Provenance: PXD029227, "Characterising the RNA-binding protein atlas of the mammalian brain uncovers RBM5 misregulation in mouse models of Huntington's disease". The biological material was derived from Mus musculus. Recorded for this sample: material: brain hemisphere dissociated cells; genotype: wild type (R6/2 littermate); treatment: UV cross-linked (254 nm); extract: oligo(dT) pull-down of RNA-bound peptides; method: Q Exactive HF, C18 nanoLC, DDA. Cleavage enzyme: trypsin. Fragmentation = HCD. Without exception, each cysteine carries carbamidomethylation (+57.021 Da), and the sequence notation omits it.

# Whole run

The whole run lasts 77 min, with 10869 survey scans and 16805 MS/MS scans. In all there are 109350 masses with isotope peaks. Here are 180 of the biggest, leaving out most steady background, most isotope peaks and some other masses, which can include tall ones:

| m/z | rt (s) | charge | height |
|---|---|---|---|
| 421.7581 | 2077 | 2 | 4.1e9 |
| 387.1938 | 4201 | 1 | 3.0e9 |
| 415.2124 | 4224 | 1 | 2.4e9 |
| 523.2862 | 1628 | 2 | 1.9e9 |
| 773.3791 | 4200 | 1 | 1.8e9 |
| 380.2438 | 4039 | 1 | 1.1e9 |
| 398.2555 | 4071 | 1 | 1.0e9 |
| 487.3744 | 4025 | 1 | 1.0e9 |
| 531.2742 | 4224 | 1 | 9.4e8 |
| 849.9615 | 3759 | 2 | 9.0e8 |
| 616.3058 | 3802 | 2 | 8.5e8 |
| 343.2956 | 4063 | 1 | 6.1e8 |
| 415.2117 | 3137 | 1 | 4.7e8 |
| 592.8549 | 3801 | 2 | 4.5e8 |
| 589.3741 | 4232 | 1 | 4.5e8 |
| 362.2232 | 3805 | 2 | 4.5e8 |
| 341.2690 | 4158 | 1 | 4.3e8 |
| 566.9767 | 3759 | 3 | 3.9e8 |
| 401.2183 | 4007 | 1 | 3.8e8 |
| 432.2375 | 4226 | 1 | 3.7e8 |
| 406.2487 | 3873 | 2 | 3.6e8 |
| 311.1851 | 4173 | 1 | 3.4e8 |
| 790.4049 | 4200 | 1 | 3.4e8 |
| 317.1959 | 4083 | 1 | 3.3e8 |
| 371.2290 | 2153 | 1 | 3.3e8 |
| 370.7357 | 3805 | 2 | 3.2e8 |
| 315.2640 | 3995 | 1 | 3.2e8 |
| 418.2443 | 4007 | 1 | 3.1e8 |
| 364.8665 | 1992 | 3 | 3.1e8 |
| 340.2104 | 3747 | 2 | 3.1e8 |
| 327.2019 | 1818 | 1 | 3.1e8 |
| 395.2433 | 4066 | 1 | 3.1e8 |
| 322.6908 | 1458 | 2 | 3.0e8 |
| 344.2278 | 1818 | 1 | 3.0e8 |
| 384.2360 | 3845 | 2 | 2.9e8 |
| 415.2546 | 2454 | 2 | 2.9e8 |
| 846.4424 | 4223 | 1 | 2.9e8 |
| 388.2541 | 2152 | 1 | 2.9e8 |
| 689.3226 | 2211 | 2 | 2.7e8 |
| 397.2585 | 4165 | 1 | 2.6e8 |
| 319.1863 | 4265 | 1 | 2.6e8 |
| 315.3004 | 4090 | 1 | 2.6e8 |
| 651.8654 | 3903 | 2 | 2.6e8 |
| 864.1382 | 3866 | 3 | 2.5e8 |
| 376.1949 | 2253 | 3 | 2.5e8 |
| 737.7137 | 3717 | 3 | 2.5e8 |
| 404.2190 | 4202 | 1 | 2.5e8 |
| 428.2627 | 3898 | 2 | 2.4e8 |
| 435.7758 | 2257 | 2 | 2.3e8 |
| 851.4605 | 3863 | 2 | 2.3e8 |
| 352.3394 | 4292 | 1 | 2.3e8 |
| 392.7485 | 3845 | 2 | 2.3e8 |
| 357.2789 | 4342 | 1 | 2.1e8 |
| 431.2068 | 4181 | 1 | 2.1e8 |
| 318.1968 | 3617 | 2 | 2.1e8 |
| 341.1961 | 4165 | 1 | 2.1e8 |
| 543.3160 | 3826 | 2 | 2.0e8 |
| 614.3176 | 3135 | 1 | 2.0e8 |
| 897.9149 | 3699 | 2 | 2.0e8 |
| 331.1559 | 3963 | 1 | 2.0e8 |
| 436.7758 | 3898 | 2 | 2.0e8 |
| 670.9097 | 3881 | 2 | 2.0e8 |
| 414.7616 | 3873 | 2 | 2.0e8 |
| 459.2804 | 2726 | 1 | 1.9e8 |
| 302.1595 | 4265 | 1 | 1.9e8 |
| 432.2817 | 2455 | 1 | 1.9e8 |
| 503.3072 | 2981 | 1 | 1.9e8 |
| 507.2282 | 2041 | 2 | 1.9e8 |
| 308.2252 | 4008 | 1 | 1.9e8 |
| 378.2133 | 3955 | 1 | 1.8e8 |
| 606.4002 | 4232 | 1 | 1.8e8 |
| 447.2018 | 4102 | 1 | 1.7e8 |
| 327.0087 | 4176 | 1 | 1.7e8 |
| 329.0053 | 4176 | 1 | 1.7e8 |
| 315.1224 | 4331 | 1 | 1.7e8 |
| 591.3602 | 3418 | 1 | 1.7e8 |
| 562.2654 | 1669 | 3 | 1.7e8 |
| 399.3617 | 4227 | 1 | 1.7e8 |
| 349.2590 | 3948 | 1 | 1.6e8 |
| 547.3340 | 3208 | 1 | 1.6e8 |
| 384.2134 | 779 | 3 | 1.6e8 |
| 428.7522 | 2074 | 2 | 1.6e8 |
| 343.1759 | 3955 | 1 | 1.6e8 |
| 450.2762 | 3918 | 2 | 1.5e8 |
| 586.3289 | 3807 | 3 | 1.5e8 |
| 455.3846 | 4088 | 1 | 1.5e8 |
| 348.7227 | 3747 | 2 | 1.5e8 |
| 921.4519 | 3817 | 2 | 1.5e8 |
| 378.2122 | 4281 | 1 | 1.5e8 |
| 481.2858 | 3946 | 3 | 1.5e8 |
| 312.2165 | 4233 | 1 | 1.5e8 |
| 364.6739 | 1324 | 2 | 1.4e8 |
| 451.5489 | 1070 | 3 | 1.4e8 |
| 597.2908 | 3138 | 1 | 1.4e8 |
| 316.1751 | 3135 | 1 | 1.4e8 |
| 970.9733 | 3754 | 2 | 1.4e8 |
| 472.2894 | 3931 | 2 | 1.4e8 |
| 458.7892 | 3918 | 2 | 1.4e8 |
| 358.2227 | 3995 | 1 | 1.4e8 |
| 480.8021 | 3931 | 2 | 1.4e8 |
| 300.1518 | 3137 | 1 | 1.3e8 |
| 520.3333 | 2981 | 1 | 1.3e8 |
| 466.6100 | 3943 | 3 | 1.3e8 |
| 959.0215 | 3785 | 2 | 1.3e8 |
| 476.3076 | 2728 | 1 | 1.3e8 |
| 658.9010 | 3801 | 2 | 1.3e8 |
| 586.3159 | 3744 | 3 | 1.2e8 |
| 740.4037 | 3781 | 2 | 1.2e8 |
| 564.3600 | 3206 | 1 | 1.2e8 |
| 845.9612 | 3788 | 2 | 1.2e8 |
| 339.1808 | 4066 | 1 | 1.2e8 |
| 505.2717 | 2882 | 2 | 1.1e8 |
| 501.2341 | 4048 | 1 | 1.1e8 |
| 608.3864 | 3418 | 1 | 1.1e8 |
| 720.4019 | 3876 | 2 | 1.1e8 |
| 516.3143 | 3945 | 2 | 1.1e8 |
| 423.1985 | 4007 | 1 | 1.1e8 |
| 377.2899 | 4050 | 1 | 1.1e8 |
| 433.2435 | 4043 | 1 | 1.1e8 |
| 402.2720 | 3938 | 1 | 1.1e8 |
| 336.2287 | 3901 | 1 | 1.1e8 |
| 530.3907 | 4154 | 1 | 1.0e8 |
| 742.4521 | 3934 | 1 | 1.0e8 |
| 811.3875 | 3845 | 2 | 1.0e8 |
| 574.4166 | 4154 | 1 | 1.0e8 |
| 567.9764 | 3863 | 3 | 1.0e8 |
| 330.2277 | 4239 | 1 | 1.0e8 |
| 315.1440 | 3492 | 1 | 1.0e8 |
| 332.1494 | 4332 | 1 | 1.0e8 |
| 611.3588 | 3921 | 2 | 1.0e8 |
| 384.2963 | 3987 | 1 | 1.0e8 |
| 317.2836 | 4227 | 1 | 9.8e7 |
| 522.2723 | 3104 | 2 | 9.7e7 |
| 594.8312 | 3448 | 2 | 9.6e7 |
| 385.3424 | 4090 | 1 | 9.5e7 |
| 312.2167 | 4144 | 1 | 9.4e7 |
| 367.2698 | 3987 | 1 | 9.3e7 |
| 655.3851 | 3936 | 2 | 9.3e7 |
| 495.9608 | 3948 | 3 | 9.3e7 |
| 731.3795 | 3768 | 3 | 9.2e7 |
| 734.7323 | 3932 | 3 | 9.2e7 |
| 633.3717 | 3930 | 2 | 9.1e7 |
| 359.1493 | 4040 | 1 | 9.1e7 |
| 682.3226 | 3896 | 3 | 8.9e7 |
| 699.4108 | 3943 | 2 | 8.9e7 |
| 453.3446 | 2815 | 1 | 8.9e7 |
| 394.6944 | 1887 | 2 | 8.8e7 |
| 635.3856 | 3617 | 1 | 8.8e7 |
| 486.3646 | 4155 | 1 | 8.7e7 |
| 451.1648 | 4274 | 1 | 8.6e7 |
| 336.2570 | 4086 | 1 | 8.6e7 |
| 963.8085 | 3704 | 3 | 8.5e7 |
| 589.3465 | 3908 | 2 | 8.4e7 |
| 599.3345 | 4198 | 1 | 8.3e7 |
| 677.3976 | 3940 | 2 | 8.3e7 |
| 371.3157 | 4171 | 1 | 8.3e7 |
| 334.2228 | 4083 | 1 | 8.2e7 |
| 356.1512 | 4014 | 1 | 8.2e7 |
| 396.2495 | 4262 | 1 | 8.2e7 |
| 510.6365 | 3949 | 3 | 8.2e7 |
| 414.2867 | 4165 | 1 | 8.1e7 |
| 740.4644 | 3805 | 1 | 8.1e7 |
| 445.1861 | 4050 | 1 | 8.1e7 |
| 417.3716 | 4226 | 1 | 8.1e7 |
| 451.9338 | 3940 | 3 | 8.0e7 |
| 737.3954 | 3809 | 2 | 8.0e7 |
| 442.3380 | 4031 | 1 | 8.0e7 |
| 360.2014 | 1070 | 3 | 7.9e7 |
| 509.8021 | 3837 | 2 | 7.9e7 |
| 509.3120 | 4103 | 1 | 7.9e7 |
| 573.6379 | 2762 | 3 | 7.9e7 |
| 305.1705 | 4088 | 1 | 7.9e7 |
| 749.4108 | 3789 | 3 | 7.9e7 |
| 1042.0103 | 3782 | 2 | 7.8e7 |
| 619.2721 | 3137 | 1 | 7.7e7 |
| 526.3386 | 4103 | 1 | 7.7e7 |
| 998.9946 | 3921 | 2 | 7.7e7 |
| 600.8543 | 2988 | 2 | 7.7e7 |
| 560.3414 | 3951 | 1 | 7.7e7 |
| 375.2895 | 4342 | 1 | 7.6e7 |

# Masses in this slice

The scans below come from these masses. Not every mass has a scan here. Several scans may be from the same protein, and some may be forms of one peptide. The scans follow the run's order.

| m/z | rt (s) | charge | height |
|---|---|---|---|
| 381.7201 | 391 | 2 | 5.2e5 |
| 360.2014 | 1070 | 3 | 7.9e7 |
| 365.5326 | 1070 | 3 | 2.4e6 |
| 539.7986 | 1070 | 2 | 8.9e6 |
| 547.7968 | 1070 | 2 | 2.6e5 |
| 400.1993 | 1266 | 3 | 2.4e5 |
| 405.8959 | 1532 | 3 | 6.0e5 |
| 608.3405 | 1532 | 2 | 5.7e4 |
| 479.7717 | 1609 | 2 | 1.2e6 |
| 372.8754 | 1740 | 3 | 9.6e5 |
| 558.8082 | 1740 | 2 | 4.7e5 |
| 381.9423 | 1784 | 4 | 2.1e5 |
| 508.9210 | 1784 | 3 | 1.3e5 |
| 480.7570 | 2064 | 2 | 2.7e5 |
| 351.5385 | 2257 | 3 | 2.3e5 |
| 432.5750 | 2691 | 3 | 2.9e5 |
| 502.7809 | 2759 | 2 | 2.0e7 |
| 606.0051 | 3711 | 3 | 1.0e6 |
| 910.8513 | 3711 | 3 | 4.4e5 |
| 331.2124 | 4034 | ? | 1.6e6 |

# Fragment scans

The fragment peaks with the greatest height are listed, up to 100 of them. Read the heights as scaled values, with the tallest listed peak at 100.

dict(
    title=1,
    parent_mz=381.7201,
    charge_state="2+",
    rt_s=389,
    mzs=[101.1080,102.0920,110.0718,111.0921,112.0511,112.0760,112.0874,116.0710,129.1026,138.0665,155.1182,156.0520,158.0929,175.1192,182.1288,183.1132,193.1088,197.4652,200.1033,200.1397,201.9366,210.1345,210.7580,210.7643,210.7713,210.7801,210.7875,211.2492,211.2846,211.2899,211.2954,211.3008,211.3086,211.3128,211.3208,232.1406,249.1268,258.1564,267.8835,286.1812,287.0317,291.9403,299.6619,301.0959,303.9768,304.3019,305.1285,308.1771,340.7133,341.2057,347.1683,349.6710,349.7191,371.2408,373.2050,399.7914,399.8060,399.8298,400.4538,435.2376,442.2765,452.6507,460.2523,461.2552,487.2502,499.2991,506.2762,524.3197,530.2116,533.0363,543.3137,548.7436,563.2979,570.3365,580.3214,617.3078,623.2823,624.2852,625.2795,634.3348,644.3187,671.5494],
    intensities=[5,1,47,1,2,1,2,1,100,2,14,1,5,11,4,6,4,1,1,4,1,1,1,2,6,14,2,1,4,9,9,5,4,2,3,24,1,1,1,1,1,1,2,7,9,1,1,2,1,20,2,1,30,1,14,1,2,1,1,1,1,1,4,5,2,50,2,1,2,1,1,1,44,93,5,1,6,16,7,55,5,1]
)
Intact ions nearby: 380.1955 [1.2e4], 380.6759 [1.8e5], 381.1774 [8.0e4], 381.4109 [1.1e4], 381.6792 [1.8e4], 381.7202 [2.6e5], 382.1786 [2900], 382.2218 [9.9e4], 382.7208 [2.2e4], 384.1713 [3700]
Matched peaks:
- 175.12: y1
- 435.24: y3
- 506.28: y4
- 563.30: y5
- 634.33: y6
- 200.14: b2
- 158.09: y1-NH3
- 258.16: y2-CH4SO
- 305.13: y2-NH3
- 371.24: y3-CH4SO
- 442.28: y4-CH4SO
- 499.30: y5-CH4SO
- 570.34: y6-CH4SO
- 617.31: y6-NH3
- 182.13: b2-H2O
- 183.11: b2-NH3
- 524.32: b6-CH4SO
- 101.11: a1
- 349.72: prec-CH4SO^2+
- 373.21: prec-NH3^2+
- 200.10: int(AGA)
- 112.09: Imm-R-NH3
Candidate: KAGALM(ox)R
Confidence in the match: high
Protein: Shiftless antiviral inhibitor of ribosomal frameshifting protein homolog (Shfl, Q8CAK3)

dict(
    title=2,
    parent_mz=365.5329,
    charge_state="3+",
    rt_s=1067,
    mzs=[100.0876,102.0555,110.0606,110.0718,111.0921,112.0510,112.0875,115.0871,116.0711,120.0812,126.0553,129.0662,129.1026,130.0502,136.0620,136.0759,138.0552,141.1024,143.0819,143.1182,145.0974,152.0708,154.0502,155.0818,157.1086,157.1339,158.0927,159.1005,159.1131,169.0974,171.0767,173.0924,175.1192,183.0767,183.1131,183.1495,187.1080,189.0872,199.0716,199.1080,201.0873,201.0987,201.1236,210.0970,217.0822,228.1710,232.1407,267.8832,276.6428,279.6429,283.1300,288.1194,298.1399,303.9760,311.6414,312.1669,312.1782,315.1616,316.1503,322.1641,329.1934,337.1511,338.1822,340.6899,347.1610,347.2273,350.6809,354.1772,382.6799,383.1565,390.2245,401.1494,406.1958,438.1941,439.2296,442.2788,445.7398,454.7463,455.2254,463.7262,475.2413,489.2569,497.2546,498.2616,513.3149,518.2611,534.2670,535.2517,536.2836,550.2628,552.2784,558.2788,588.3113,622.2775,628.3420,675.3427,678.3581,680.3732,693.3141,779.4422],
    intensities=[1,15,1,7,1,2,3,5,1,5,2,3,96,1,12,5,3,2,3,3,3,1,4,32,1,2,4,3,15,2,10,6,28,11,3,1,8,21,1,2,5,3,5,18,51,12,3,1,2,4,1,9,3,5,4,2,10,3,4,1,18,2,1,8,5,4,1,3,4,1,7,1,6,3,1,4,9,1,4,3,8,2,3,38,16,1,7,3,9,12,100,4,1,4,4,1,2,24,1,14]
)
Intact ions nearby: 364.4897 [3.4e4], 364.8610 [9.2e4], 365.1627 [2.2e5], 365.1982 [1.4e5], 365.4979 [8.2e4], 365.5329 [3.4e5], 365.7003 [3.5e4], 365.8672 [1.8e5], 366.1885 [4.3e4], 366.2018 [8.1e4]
Matched peaks:
- 175.12: y1
- 338.18: y2
- 439.23: y3
- 552.28: y4
- 276.64: y4^2+
- 680.37: y5
- 340.69: y5^2+
- 779.44: y6
- 390.22: y6^2+
- 454.75: y7^2+
- 498.26: y8^2+
- 187.11: b2
- 316.15: b3
- 157.11: y1-H2O
- 158.09: y1-NH3
- 534.27: y4-H2O
- 535.25: y4-NH3
- 445.74: y7-H2O^2+
- 489.26: y8-H2O^2+
- 169.10: b2-H2O
- 298.14: b3-H2O
- 159.11: a2
- 102.06: Imm-E
- 112.09: Imm-R-NH3
- 136.08: Imm-Y
Candidate: VSEVKP(ox)TYR
Confidence in the match: low
Protein: Transcriptional activator protein Pur-alpha (Pura, P42669), if the peptide is right

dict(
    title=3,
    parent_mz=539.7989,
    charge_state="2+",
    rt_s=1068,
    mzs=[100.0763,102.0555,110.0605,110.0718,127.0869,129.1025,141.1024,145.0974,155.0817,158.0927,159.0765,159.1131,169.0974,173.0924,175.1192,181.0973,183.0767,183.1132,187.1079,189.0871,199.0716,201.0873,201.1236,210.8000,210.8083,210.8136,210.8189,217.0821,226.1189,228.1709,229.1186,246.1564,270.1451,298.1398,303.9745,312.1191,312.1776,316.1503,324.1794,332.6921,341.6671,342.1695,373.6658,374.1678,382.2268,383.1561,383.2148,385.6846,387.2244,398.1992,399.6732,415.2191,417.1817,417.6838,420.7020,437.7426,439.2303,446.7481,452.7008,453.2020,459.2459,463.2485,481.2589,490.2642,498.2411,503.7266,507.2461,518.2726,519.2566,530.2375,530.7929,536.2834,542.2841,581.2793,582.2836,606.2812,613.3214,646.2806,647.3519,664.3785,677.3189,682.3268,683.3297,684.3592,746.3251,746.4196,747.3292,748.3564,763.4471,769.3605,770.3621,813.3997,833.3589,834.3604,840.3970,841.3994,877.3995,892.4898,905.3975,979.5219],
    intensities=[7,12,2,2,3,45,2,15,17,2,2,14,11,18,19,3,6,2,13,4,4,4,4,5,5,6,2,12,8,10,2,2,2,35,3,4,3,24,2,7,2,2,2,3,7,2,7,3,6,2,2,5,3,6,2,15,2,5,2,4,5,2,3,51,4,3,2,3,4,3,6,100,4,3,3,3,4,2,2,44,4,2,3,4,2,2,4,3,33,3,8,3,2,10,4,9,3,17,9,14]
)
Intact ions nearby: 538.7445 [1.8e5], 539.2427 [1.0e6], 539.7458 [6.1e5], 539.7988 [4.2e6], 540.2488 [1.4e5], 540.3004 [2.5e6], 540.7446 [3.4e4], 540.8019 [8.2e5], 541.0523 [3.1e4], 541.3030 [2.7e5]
Matched peaks:
- 175.12: y1
- 439.23: y3
- 536.28: y4
- 664.38: y5
- 332.69: y5^2+
- 763.45: y6
- 382.23: y6^2+
- 892.49: y7
- 446.75: y7^2+
- 979.52: y8
- 490.26: y8^2+
- 187.11: b2
- 316.15: b3
- 415.22: b4
- 158.09: y1-NH3
- 518.27: y4-H2O
- 519.26: y4-NH3
- 647.35: y5-NH3
- 324.18: y5-NH3^2+
- 746.42: y6-NH3
- 437.74: y7-H2O^2+
- 481.26: y8-H2O^2+
- 169.10: b2-H2O
- 298.14: b3-H2O
- 312.18: b6-NH3^2+
- 159.11: a2
- 387.22: a4
- 530.79: prec-H2O^2+
- 189.09: int(SE-CO)
- 199.07: int(SE-H2O)
- 201.12: int(EV-CO)
- 217.08: int(SE)
- 228.17: int(VK)
- 229.12: int(EV)
- 102.06: Imm-E
Candidate: VSEVKPTYR
Confidence in the match: high
Protein: Transcriptional activator protein Pur-alpha (Pura, P42669)
Probable second peptide in the scan: EAEAAM(ox)FHR, charge 2, m/z 539.25; its peaks: b2 201.09, y3 459.25, y4 606.28, y5 677.32, y6 748.36, y7 877.40

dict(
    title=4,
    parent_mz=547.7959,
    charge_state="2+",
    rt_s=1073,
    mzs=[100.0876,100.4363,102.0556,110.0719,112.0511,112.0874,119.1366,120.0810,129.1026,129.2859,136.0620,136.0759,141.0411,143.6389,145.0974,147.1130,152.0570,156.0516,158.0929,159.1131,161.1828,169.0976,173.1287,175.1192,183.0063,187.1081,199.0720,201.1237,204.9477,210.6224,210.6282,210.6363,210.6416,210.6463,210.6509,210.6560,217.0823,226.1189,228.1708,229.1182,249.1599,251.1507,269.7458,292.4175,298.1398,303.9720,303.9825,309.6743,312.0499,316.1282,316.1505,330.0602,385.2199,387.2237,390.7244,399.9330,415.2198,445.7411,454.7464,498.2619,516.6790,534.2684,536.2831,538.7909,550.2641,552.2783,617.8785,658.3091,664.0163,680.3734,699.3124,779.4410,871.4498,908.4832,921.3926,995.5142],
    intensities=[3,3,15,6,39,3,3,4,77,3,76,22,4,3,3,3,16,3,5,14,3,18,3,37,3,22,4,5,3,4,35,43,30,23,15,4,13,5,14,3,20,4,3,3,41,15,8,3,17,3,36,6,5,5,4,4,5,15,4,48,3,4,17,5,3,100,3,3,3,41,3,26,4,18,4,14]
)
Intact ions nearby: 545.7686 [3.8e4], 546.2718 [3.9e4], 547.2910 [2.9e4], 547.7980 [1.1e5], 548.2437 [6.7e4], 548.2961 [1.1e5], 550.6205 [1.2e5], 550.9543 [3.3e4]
Relative to scan 3, this peptide measures about 15.99 Da heavier. The peaks in common include that scan's b2, b3, b4 and y1. Moved by the same mass, divided by the ion's charge: that scan's y4 to 552.28, y5 to 680.37, y6 to 779.44, y7 to 908.48, y7^2+ to 454.75.
Matched peaks:
- 175.12: y1
- 552.28: y4
- 680.37: y5
- 779.44: y6
- 908.48: y7
- 454.75: y7^2+
- 995.51: y8
- 498.26: y8^2+
- 187.11: b2
- 316.15: b3
- 415.22: b4
- 158.09: y1-NH3
- 534.27: y4-H2O
- 445.74: y7-H2O^2+
- 169.10: b2-H2O
- 298.14: b3-H2O
- 159.11: a2
- 387.22: a4
- 538.79: prec-H2O^2+
- 199.07: int(SE-H2O)
- 201.12: int(EV-CO)
- 217.08: int(SE)
- 228.17: int(VK)
- 229.12: int(EV)
- 102.06: Imm-E
- 112.09: Imm-R-NH3
- 136.08: Imm-Y
Candidate: VSEVKP(ox)TYR
Confidence in the match: medium
Protein: Transcriptional activator protein Pur-alpha (Pura, P42669), if the peptide is right

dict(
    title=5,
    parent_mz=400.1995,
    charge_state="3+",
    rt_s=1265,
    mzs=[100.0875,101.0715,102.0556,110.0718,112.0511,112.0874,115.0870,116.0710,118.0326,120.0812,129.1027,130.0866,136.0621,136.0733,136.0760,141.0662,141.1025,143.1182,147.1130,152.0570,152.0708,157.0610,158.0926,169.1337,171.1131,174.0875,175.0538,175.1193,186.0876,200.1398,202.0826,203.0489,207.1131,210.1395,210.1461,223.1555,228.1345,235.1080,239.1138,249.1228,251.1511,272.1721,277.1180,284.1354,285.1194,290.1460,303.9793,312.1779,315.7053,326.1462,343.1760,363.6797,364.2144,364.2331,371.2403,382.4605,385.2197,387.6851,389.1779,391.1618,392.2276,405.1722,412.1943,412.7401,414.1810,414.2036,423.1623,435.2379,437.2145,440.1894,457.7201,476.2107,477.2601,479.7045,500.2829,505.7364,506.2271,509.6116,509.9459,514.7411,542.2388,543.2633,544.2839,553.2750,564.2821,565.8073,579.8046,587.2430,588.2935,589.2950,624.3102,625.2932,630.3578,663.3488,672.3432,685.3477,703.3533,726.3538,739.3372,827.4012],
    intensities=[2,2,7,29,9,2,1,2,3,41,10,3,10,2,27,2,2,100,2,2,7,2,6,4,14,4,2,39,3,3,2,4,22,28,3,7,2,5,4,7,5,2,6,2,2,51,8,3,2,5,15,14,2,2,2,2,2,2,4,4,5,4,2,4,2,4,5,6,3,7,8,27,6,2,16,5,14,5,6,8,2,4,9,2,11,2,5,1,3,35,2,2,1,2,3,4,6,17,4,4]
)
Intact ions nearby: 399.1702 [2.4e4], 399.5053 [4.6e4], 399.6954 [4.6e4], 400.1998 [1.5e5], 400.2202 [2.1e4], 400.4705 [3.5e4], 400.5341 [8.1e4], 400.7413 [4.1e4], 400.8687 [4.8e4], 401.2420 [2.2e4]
Matched peaks:
- 175.12: y1
- 290.15: y2
- 405.17: y3
- 476.21: y4
- 589.30: y5
- 726.35: y6
- 363.68: y6^2+
- 827.40: y7
- 414.20: y7^2+
- 457.72: y8^2+
- 514.74: y9^2+
- 171.11: b2
- 158.09: y1-NH3
- 505.74: y9-H2O^2+
- 506.23: y9-NH3^2+
- 143.12: a2
- 174.09: int(NS-CO)
- 200.14: int(LN-CO)
- 202.08: int(NS)
- 223.16: int(HI-CO)
- 228.13: int(LN)
- 239.11: int(TH)
- 251.15: int(HI)
- 326.15: int(STH)
- 437.21: int(HIAD)
- 440.19: int(NSTH)
- 110.07: Imm-H
- 112.09: Imm-R-NH3
Candidate: GLNSTHIADDR
Confidence in the match: high
Protein: LETM1 domain-containing protein 1 (Letmd1, Q924L1)

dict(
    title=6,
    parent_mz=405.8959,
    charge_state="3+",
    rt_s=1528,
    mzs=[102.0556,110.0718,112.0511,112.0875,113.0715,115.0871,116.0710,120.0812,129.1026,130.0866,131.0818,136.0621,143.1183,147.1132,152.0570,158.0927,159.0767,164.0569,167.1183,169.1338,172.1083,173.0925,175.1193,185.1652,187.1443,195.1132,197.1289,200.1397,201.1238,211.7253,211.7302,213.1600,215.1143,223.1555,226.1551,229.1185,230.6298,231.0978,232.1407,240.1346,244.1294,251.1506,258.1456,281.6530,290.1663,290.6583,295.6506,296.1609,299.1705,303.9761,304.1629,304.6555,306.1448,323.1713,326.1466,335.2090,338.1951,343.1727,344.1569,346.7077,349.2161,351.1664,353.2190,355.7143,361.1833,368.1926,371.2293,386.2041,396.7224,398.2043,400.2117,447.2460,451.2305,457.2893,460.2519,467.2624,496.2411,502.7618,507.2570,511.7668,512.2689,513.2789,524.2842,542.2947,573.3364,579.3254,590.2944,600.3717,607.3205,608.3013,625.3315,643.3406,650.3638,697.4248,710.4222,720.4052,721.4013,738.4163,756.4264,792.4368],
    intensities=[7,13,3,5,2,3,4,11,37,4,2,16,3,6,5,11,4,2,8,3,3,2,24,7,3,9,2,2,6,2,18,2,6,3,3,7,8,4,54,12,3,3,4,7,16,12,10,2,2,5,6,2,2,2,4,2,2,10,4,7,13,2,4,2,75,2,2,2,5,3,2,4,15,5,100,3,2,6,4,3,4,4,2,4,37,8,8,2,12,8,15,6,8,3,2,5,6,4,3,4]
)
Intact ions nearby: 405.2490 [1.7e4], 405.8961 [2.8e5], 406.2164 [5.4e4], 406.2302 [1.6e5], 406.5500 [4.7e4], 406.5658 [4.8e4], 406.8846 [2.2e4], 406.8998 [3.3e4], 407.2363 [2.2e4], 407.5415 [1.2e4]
Matched peaks:
- 175.12: y1
- 232.14: y2
- 361.18: y3
- 460.25: y4
- 230.63: y4^2+
- 573.34: y5
- 258.15: b2
- 371.23: b3
- 542.29: b5
- 643.34: b6
- 756.43: b7
- 158.09: y1-NH3
- 215.11: y2-NH3
- 343.17: y3-H2O
- 344.16: y3-NH3
- 240.13: b2-H2O
- 353.22: b3-H2O
- 467.26: b4-H2O
- 524.28: b5-H2O
- 625.33: b6-H2O
- 738.42: b7-H2O
- 102.06: a1
- 131.08: int(GT-CO)
- 159.08: int(GT)
- 185.17: int(IV-CO)
- 201.12: int(VE-CO)
- 213.16: int(IV)
- 229.12: int(VE)
- 386.20: int(LNGT)
- 112.09: Imm-R-NH3
Candidate: EKLNGTIVEGR
Confidence in the match: high
Protein: RNA binding protein fox-1 homolog 3 (Rbfox3, Q8BIF2)

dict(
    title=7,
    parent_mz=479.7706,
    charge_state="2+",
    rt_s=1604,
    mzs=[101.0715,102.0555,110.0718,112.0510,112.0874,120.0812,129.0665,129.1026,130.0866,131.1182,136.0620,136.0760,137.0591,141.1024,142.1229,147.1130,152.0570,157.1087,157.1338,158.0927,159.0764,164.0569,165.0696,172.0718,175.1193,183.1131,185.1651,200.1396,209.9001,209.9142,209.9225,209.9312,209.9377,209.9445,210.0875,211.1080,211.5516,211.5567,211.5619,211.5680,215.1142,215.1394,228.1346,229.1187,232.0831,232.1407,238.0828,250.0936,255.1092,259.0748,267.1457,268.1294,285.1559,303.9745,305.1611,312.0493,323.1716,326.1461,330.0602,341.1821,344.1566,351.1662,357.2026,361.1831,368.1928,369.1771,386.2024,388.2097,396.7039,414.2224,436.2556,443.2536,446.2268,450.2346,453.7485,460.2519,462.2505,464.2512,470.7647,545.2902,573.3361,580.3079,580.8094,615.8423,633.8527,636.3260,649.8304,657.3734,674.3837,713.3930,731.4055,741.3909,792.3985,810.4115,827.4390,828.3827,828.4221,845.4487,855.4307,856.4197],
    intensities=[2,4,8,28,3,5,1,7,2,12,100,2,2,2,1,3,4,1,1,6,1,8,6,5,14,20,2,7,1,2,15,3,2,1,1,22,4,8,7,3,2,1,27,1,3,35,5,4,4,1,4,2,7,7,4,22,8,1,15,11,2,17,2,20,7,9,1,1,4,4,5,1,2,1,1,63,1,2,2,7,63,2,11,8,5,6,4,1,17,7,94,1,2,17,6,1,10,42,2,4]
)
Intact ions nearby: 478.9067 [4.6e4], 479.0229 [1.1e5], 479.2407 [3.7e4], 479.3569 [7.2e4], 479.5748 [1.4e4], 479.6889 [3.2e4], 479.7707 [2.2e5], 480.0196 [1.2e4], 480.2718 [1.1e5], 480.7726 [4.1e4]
Compared with scan 6, the neutral mass is about 257.14 Da lighter. Shared peaks include scan 6's y1, y2, y3, y4 and y5. Moved by the same mass: that scan's b5 to 285.16 (b3 here), b6 to 386.20 (b4 here).
Matched peaks:
- 175.12: y1
- 232.14: y2
- 361.18: y3
- 460.25: y4
- 573.34: y5
- 674.38: y6
- 731.41: y7
- 845.45: y8
- 228.13: b2
- 285.16: b3
- 386.20: b4
- 157.11: y1-H2O
- 158.09: y1-NH3
- 215.11: y2-NH3
- 344.16: y3-NH3
- 713.39: y7-H2O
- 357.20: y7-H2O^2+
- 827.44: y8-H2O
- 828.42: y8-NH3
- 414.22: y8-H2O^2+
- 211.11: b2-NH3
- 267.15: b3-H2O
- 268.13: b3-NH3
- 368.19: b4-H2O
- 369.18: b4-NH3
- 200.14: a2
- 470.76: prec-H2O^2+
- 159.08: int(GT)
- 172.07: int(NG)
- 215.14: int(TI)
- 229.12: int(VE)
- 443.25: int(TIVE)
- 102.06: Imm-E
- 112.09: Imm-R-NH3
Candidate: LNGTIVEGR
Confidence in the match: high
Protein: RNA binding protein fox-1 homolog 3 (Rbfox3, Q8BIF2)

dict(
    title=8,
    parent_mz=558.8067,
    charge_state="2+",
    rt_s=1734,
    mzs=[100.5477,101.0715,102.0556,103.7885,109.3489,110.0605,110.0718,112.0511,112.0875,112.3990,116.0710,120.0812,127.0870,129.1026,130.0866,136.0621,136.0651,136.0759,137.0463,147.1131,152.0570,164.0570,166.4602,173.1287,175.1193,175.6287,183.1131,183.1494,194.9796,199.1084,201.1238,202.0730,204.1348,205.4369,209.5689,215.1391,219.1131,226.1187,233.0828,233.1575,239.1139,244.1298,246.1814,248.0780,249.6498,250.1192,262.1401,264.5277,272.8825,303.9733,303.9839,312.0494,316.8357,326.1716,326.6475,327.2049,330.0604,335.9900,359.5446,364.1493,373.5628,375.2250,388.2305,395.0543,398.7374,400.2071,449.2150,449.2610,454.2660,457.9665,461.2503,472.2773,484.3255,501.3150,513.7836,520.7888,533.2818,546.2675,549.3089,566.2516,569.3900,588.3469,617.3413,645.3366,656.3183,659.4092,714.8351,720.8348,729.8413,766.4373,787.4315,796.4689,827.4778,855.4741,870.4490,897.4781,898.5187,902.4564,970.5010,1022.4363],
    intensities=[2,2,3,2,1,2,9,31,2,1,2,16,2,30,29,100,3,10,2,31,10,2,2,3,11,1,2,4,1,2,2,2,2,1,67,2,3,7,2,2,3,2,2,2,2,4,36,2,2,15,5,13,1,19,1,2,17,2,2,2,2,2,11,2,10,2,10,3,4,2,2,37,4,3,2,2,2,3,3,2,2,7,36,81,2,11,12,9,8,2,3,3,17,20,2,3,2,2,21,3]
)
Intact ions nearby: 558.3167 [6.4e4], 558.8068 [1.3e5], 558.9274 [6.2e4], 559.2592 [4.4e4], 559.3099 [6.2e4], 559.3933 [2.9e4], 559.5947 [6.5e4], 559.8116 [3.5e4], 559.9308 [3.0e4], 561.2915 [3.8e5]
Matched peaks:
- 147.11: y1
- 262.14: y2
- 375.23: y3
- 472.28: y4
- 449.22: b3
- 546.27: b4
- 645.34: b5
- 855.47: b7
- 970.50: b8
- 129.10: y1-H2O
- 130.09: y1-NH3
- 244.13: y2-H2O
- 454.27: y4-H2O
- 617.34: a5
- 827.48: a7
- 326.17: int(EPV)
- 102.06: Imm-E
- 112.09: Imm-R-NH3
- 136.08: Imm-Y
Candidate: RYEPVPLDK
Confidence in the match: high
Protein: Shiftless antiviral inhibitor of ribosomal frameshifting protein homolog (Shfl, Q8CAK3)

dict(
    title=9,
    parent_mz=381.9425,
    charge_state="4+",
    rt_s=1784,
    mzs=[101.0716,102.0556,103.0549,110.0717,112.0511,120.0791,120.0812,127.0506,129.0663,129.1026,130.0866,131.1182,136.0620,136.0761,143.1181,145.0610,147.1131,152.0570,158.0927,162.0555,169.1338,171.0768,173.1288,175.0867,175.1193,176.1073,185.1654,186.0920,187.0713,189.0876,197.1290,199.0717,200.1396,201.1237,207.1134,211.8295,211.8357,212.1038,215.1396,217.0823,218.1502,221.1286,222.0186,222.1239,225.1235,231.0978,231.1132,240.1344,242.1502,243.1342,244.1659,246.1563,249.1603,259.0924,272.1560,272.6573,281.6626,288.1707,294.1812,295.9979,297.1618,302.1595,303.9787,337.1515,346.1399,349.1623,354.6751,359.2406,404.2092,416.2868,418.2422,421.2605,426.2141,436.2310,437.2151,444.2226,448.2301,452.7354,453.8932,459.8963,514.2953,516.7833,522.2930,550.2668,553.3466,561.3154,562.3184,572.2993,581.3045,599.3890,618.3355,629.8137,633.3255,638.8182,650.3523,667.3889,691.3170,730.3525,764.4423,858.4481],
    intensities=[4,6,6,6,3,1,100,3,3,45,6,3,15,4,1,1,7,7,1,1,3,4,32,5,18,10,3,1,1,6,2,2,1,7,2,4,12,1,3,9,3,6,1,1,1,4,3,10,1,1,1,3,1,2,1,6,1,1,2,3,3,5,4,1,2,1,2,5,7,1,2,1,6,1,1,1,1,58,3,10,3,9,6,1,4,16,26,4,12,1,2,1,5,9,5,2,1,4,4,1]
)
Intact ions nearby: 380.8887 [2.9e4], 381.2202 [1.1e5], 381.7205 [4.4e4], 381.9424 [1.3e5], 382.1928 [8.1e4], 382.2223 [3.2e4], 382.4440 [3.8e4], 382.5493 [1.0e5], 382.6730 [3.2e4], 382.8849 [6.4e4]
Matched peaks:
- 175.12: y1
- 437.22: y3
- 297.16: y4^2+
- 354.68: y5^2+
- 404.21: y6^2+
- 452.74: y7^2+
- 302.16: y7^3+
- 516.78: y8^2+
- 581.30: y9^2+
- 638.82: y10^2+
- 426.21: y10^3+
- 459.90: y11^3+
- 158.09: y1-NH3
- 691.32: y5-NH3
- 444.22: y7-NH3^2+
- 572.30: y9-H2O^2+
- 629.81: y10-H2O^2+
- 231.11: b2-H2O
- 346.14: b3-H2O
- 221.13: a2
- 169.13: int(PV-CO)
- 189.09: int(TD-CO)
- 197.13: int(PV)
- 199.07: int(TD-H2O)
- 217.08: int(TD)
- 730.35: int(PVDRFD)
- 102.06: Imm-E
- 120.08: Imm-F
Candidate: FTDEKPVDRFDR
Confidence in the match: high
Protein: Intracellular hyaluronan-binding protein 4 (Habp4, Q9JKS5)

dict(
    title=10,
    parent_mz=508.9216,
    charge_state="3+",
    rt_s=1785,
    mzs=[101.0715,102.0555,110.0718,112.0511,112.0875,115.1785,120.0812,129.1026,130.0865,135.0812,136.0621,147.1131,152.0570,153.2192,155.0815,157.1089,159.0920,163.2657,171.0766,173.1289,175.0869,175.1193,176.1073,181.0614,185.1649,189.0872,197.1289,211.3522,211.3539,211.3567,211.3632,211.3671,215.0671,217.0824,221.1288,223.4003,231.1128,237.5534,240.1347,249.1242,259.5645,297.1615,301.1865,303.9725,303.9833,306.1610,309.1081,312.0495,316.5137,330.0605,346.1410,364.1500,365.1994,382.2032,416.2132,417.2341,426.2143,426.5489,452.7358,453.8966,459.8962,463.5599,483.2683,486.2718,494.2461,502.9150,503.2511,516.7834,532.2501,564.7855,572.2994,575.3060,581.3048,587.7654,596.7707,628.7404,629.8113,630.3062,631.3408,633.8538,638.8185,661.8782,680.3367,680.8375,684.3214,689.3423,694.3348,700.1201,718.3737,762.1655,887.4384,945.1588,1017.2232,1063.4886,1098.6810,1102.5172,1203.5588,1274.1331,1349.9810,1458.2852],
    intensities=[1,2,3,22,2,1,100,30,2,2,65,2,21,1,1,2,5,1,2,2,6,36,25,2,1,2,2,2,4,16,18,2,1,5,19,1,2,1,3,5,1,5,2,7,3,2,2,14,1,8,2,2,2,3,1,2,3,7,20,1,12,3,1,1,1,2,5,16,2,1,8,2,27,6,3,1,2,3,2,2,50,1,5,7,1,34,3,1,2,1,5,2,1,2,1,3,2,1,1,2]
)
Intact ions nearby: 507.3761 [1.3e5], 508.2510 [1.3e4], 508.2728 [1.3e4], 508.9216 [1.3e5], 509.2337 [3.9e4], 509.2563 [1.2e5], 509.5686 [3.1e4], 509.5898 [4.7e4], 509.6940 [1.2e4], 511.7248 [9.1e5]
The same neutral mass as scan 9, in a different charge state and at about the same time. Recurring here: that scan's y1, y4^2+, y7^2+, y8^2+, y9^2+, y10^2+, y10^3+ and y11^3+.
Matched peaks:
- 175.12: y1
- 297.16: y4^2+
- 452.74: y7^2+
- 516.78: y8^2+
- 581.30: y9^2+
- 638.82: y10^2+
- 426.21: y10^3+
- 689.34: y11^2+
- 459.90: y11^3+
- 249.12: b2
- 364.15: b3
- 157.11: y1-H2O
- 575.31: y4-H2O
- 887.44: y7-NH3
- 572.30: y9-H2O^2+
- 629.81: y10-H2O^2+
- 630.31: y10-NH3^2+
- 680.34: y11-H2O^2+
- 231.11: b2-H2O
- 346.14: b3-H2O
- 221.13: a2
- 502.92: prec-H2O^3+
- 189.09: int(TD-CO)
- 197.13: int(PV)
- 217.08: int(TD)
- 102.06: Imm-E
- 112.09: Imm-R-NH3
- 120.08: Imm-F
- 680.84: y11-H2O^2+ 13C
Candidate: FTDEKPVDRFDR
Confidence in the match: high
Protein: Intracellular hyaluronan-binding protein 4 (Habp4, Q9JKS5)

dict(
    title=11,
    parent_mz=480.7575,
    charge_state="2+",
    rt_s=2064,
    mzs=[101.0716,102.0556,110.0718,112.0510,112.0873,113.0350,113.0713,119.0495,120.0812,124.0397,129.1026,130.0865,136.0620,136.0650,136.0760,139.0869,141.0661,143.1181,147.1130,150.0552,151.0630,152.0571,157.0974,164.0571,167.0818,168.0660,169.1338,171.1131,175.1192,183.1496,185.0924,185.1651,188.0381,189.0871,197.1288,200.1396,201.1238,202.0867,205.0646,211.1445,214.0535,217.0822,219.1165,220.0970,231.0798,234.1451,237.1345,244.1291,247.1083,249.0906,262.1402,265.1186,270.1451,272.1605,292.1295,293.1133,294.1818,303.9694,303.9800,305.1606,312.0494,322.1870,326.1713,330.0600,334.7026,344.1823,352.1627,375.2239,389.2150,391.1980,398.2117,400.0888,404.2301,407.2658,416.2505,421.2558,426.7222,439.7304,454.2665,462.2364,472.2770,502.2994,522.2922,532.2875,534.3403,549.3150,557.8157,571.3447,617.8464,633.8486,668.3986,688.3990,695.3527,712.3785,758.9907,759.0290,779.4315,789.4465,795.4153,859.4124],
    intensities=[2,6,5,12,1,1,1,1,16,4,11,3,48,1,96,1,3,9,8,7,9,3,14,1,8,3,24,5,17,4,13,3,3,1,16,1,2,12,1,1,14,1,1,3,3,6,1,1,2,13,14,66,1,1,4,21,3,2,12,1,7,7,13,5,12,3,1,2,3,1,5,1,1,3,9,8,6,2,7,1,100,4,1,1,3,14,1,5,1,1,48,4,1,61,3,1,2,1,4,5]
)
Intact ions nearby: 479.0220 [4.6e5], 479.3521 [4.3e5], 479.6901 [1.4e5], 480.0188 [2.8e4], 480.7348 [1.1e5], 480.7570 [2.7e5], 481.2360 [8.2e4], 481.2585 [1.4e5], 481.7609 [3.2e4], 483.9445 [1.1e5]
Compared with scan 8, the neutral mass is about 156.10 Da lighter. Shared peaks include that scan's y1, y2, y3 and y4. Moved by the same mass: that scan's b3 to 293.11 (b2 here).
Matched peaks:
- 147.11: y1
- 262.14: y2
- 375.22: y3
- 472.28: y4
- 571.34: y5
- 668.40: y6
- 334.70: y6^2+
- 293.11: b2
- 129.10: y1-H2O
- 130.09: y1-NH3
- 244.13: y2-H2O
- 454.27: y4-H2O
- 779.43: y7-H2O
- 265.12: a2
- 169.13: int(PV-CO)
- 183.15: int(PL-CO)
- 197.13: int(PV)
- 211.14: int(PL)
- 294.18: int(PVP)
- 326.17: int(EPV)
- 407.27: int(PVPL)
- 522.29: int(PVPLD)
- 102.06: Imm-E
- 136.08: Imm-Y
Candidate: YEPVPLDK
Confidence in the match: high
Protein: Shiftless antiviral inhibitor of ribosomal frameshifting protein homolog (Shfl, Q8CAK3)

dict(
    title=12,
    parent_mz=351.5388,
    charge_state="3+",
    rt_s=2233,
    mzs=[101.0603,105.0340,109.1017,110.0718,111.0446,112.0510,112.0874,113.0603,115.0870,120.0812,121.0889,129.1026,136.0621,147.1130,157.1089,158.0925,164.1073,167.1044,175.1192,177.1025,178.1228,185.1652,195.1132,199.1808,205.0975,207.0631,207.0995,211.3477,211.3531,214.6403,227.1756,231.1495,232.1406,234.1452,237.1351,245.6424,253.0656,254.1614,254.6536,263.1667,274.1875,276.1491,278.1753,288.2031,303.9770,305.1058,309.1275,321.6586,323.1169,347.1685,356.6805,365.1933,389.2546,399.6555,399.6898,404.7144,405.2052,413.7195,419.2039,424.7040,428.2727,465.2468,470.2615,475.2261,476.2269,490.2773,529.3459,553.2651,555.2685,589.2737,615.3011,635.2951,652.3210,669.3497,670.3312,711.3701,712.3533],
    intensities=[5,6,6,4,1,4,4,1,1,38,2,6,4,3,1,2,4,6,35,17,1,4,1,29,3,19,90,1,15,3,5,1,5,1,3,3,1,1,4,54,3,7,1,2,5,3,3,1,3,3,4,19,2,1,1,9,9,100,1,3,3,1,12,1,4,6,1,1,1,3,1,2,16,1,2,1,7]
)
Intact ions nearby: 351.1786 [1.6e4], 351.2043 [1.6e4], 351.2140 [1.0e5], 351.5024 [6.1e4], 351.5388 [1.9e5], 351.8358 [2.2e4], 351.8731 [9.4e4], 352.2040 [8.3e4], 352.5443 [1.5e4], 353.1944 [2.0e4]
Matched peaks:
- 175.12: y1
- 476.23: y3
- 365.19: y5^2+
- 413.72: y6^2+
- 276.15: y6^3+
- 470.26: y7^2+
- 227.18: b2
- 157.11: y1-H2O
- 158.09: y1-NH3
- 615.30: y4-NH3
- 711.37: y5-H2O
- 712.35: y5-NH3
- 356.68: y5-NH3^2+
- 404.71: y6-H2O^2+
- 405.21: y6-NH3^2+
- 199.18: a2
- 555.27: int(PRWD)
- 652.32: int(PPRWD)
- 112.09: Imm-R-NH3
Candidate: ILPPRWDR
Confidence in the match: high
Protein: Shiftless antiviral inhibitor of ribosomal frameshifting protein homolog (Shfl, Q8CAK3)

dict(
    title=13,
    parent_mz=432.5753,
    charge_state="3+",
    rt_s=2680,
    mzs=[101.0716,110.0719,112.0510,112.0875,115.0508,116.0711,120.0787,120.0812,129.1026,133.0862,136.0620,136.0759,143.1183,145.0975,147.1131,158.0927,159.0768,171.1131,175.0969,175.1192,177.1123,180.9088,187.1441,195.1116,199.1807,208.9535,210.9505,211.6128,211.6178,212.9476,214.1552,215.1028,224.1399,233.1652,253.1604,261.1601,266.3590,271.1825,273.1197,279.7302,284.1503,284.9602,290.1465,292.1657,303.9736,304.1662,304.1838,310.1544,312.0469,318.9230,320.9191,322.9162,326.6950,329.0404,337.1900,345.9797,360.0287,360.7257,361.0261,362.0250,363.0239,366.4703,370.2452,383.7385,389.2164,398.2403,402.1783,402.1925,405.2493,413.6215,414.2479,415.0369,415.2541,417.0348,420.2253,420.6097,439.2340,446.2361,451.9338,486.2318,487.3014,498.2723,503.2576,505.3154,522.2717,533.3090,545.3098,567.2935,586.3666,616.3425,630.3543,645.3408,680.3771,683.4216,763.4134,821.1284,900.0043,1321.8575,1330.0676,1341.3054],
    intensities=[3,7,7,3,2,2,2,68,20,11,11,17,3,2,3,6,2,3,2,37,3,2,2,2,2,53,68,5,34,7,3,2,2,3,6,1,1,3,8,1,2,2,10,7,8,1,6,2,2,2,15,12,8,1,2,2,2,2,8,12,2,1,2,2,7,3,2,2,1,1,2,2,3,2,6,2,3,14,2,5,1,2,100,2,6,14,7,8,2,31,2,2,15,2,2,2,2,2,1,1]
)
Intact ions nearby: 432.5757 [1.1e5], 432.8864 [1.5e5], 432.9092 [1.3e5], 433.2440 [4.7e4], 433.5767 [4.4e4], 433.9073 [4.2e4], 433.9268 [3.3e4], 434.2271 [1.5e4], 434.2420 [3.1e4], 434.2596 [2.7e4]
Matched peaks:
- 175.12: y1
- 290.15: y2
- 389.22: y3
- 195.11: y3^2+
- 446.24: y4
- 503.26: y5
- 616.34: y6
- 763.41: y7
- 292.17: b2
- 420.23: b3
- 533.31: b4
- 680.38: b5
- 158.09: y1-NH3
- 273.12: y2-NH3
- 486.23: y5-NH3
- 505.32: a4
- 115.05: int(GG)
- 143.12: int(LG-CO)
- 171.11: int(LG)
- 215.10: int(VD)
- 233.17: int(IF-CO)
- 261.16: int(IF)
- 370.25: int(KQI)
- 101.07: Imm-Q
- 112.09: Imm-R-NH3
- 120.08: Imm-F
- 136.08: Imm-Y
Candidate: YKQIFLGGVDR
Confidence in the match: high
Protein: ADP/ATP translocase 1 (Slc25a4, P48962)

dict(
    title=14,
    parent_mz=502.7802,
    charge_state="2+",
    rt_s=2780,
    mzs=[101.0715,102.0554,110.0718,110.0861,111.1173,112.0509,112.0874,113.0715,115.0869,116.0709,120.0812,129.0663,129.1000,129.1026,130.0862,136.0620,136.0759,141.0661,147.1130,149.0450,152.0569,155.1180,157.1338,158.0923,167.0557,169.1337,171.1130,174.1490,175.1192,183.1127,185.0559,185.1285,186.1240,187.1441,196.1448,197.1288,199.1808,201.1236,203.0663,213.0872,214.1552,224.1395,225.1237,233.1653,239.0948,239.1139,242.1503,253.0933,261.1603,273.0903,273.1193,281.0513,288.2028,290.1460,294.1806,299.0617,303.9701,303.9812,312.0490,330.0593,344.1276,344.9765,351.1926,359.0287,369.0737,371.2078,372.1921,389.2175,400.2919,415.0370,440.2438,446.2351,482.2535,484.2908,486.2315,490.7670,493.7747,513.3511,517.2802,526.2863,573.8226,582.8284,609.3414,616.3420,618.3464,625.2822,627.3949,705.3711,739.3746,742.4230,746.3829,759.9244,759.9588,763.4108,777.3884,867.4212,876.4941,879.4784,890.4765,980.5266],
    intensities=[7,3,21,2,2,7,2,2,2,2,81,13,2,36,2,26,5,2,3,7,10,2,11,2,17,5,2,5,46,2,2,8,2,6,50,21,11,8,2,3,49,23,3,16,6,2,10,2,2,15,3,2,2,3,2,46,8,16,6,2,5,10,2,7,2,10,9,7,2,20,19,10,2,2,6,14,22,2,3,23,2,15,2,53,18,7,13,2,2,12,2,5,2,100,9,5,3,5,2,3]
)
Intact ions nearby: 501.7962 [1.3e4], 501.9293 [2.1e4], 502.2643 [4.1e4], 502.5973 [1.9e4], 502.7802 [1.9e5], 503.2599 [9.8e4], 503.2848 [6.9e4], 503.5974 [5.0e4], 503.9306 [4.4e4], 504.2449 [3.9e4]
Against scan 13, the neutral mass is about 291.16 Da lighter. Recurring here: that scan's y1, y2, y4 and y7. Shifted by that mass: that scan's b4 to 242.15 (b2 here), b5 to 389.22 (b3 here).
Matched peaks:
- 175.12: y1
- 290.15: y2
- 446.24: y4
- 763.41: y7
- 876.49: y8
- 242.15: b2
- 389.22: b3
- 616.34: b6
- 158.09: y1-NH3
- 273.12: y2-NH3
- 486.23: y5-NH3
- 746.38: y7-NH3
- 224.14: b2-H2O
- 225.12: b2-NH3
- 371.21: b3-H2O
- 372.19: b3-NH3
- 484.29: b4-H2O
- 101.07: a1
- 214.16: a2
- 493.77: prec-H2O^2+
- 171.11: int(LG)
- 233.17: int(IF-CO)
- 261.16: int(IF)
- 112.09: Imm-R-NH3
- 120.08: Imm-F
Candidate: QIFLGGVDR
Confidence in the match: high
Protein: ADP/ATP translocase 1 (Slc25a4, P48962)

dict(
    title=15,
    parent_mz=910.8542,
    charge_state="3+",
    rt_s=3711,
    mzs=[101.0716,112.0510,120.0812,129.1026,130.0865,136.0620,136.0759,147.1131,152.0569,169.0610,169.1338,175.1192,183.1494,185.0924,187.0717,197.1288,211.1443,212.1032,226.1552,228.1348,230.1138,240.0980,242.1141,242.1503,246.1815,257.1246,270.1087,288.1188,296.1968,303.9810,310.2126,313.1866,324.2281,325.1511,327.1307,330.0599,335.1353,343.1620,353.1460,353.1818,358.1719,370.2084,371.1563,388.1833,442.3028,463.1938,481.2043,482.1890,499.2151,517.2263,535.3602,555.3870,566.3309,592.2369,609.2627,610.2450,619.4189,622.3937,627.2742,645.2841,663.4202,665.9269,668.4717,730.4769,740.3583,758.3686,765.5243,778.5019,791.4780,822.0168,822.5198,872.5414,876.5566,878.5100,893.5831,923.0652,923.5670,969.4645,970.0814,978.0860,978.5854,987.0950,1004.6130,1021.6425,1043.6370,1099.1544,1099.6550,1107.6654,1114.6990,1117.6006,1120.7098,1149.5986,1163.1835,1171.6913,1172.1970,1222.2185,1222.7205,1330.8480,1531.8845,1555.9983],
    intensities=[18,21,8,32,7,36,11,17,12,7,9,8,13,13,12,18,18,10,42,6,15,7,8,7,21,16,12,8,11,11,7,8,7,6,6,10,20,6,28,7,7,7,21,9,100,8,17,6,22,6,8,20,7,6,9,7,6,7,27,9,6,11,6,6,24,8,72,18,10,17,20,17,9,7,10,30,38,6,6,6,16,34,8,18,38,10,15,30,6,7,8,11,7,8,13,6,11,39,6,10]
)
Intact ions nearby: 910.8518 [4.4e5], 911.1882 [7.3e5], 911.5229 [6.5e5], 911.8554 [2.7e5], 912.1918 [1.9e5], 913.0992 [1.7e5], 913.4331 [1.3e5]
Matched peaks:
- 147.11: y1
- 246.18: y2
- 442.30: y4
- 555.39: y5
- 668.47: y6
- 765.52: y7
- 893.58: y8
- 1021.64: y9
- 1120.71: y10
- 1330.85: y12
- 665.93: y12^2+
- 1556.00: y14
- 778.50: y14^2+
- 822.02: y15^2+
- 872.54: y16^2+
- 923.07: y17^2+
- 987.10: y18^2+
- 1043.64: y19^2+
- 1107.67: y20^2+
- 1171.69: y21^2+
- 1222.22: y22^2+
- 187.07: b2
- 288.12: b3
- 517.23: b5
- 645.28: b6
- 758.37: b7
- 129.10: y1-H2O
- 130.09: y1-NH3
- 876.56: y8-NH3
- 1004.61: y9-NH3
- 978.09: y18-H2O^2+
- 978.59: y18-NH3^2+
- 1099.15: y20-NH3^2+
- 1163.18: y21-NH3^2+
- 169.06: b2-H2O
- 270.11: b3-H2O
- 371.16: b4-H2O
- 499.22: b5-H2O
- 627.27: b6-H2O
- 740.36: b7-H2O
- 969.46: b9-H2O
- 169.13: int(PV-CO)
- 183.15: int(PL-CO)
- 185.09: int(SP)
- 197.13: int(PV)
- 211.14: int(PL)
- 212.10: int(TQ-H2O)
- 226.16: int(PK)
- 228.13: int(VQ)
- 230.11: int(TQ)
- 242.15: int(QL)
- 257.12: int(QQ)
- 296.20: int(PVV)
- 310.21: int(PLV)
- 313.19: int(SPK)
- 324.23: int(PIL)
- 358.17: int(TQQ)
- 370.21: int(QQL)
- 388.18: int(GTTQ)
- 535.36: int(PKPLV)
- 566.33: int(PLVQQ)
- 619.42: int(PILPVV)
- 663.42: int(PKPLVQ)
- 101.07: Imm-Q
- 822.52: y15^2+ 13C
- 923.57: y17^2+ 13C
- 1099.66: y20-NH3^2+ 13C
- 1172.20: y21^2+ 13C
- 1222.72: y22^2+ 13C
Candidate: EGTTQQLQTTSPKPLVQQPILPVVK
Confidence in the match: high
Protein: a variant or close relative of RNA-binding protein 26 (Rbm26, Q6NZN0)

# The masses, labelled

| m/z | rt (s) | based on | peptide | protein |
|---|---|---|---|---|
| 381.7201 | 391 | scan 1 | KAGALM(ox)R | Shfl |
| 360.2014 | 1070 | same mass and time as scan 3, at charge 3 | VSEVKPTYR | Pura |
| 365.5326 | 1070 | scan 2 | VSEVKP(ox)TYR (only a guess) | Pura, if the peptide is right |
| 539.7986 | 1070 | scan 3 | VSEVKPTYR | Pura |
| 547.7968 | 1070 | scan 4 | VSEVKP(ox)TYR (uncertain) | Pura, if the peptide is right |
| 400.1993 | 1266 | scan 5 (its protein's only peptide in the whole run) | GLNSTHIADDR | Letmd1 (rests on one peptide) |
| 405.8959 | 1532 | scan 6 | EKLNGTIVEGR | Rbfox3 |
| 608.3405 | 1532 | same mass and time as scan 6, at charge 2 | EKLNGTIVEGR | Rbfox3 |
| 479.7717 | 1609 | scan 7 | LNGTIVEGR | Rbfox3 |
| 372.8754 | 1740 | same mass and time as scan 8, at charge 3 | RYEPVPLDK | Shfl |
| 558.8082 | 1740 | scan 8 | RYEPVPLDK | Shfl |
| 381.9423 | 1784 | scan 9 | FTDEKPVDRFDR | Habp4 |
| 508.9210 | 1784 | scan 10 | FTDEKPVDRFDR | Habp4 |
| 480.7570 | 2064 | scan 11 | YEPVPLDK | Shfl |
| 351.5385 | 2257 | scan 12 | ILPPRWDR | Shfl |
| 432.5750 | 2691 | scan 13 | YKQIFLGGVDR | Slc25a4 |
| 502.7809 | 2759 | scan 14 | QIFLGGVDR | Slc25a4 |
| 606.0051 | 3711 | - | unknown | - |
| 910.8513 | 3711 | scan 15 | EGTTQQLQTTSPKPLVQQPILPVVK | a variant or close relative of Rbm26 |
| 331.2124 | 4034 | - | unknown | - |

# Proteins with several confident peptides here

- Scans 1, 8, 11 and 12: 4 peptides of Shiftless antiviral inhibitor of ribosomal frameshifting protein homolog (Shfl, Q8CAK3). These scans cover residues 27-33, 138-146 and 186-193 of its 290 residues.
- Scans 6 and 7: 2 peptides of RNA binding protein fox-1 homolog 3 (Rbfox3, Q8BIF2). These scans cover residues 156-166 of its 374 residues.
- Scans 13 and 14: 2 peptides of ADP/ATP translocase 1 (Slc25a4, P48962). These scans cover residues 95-105 of its 298 residues.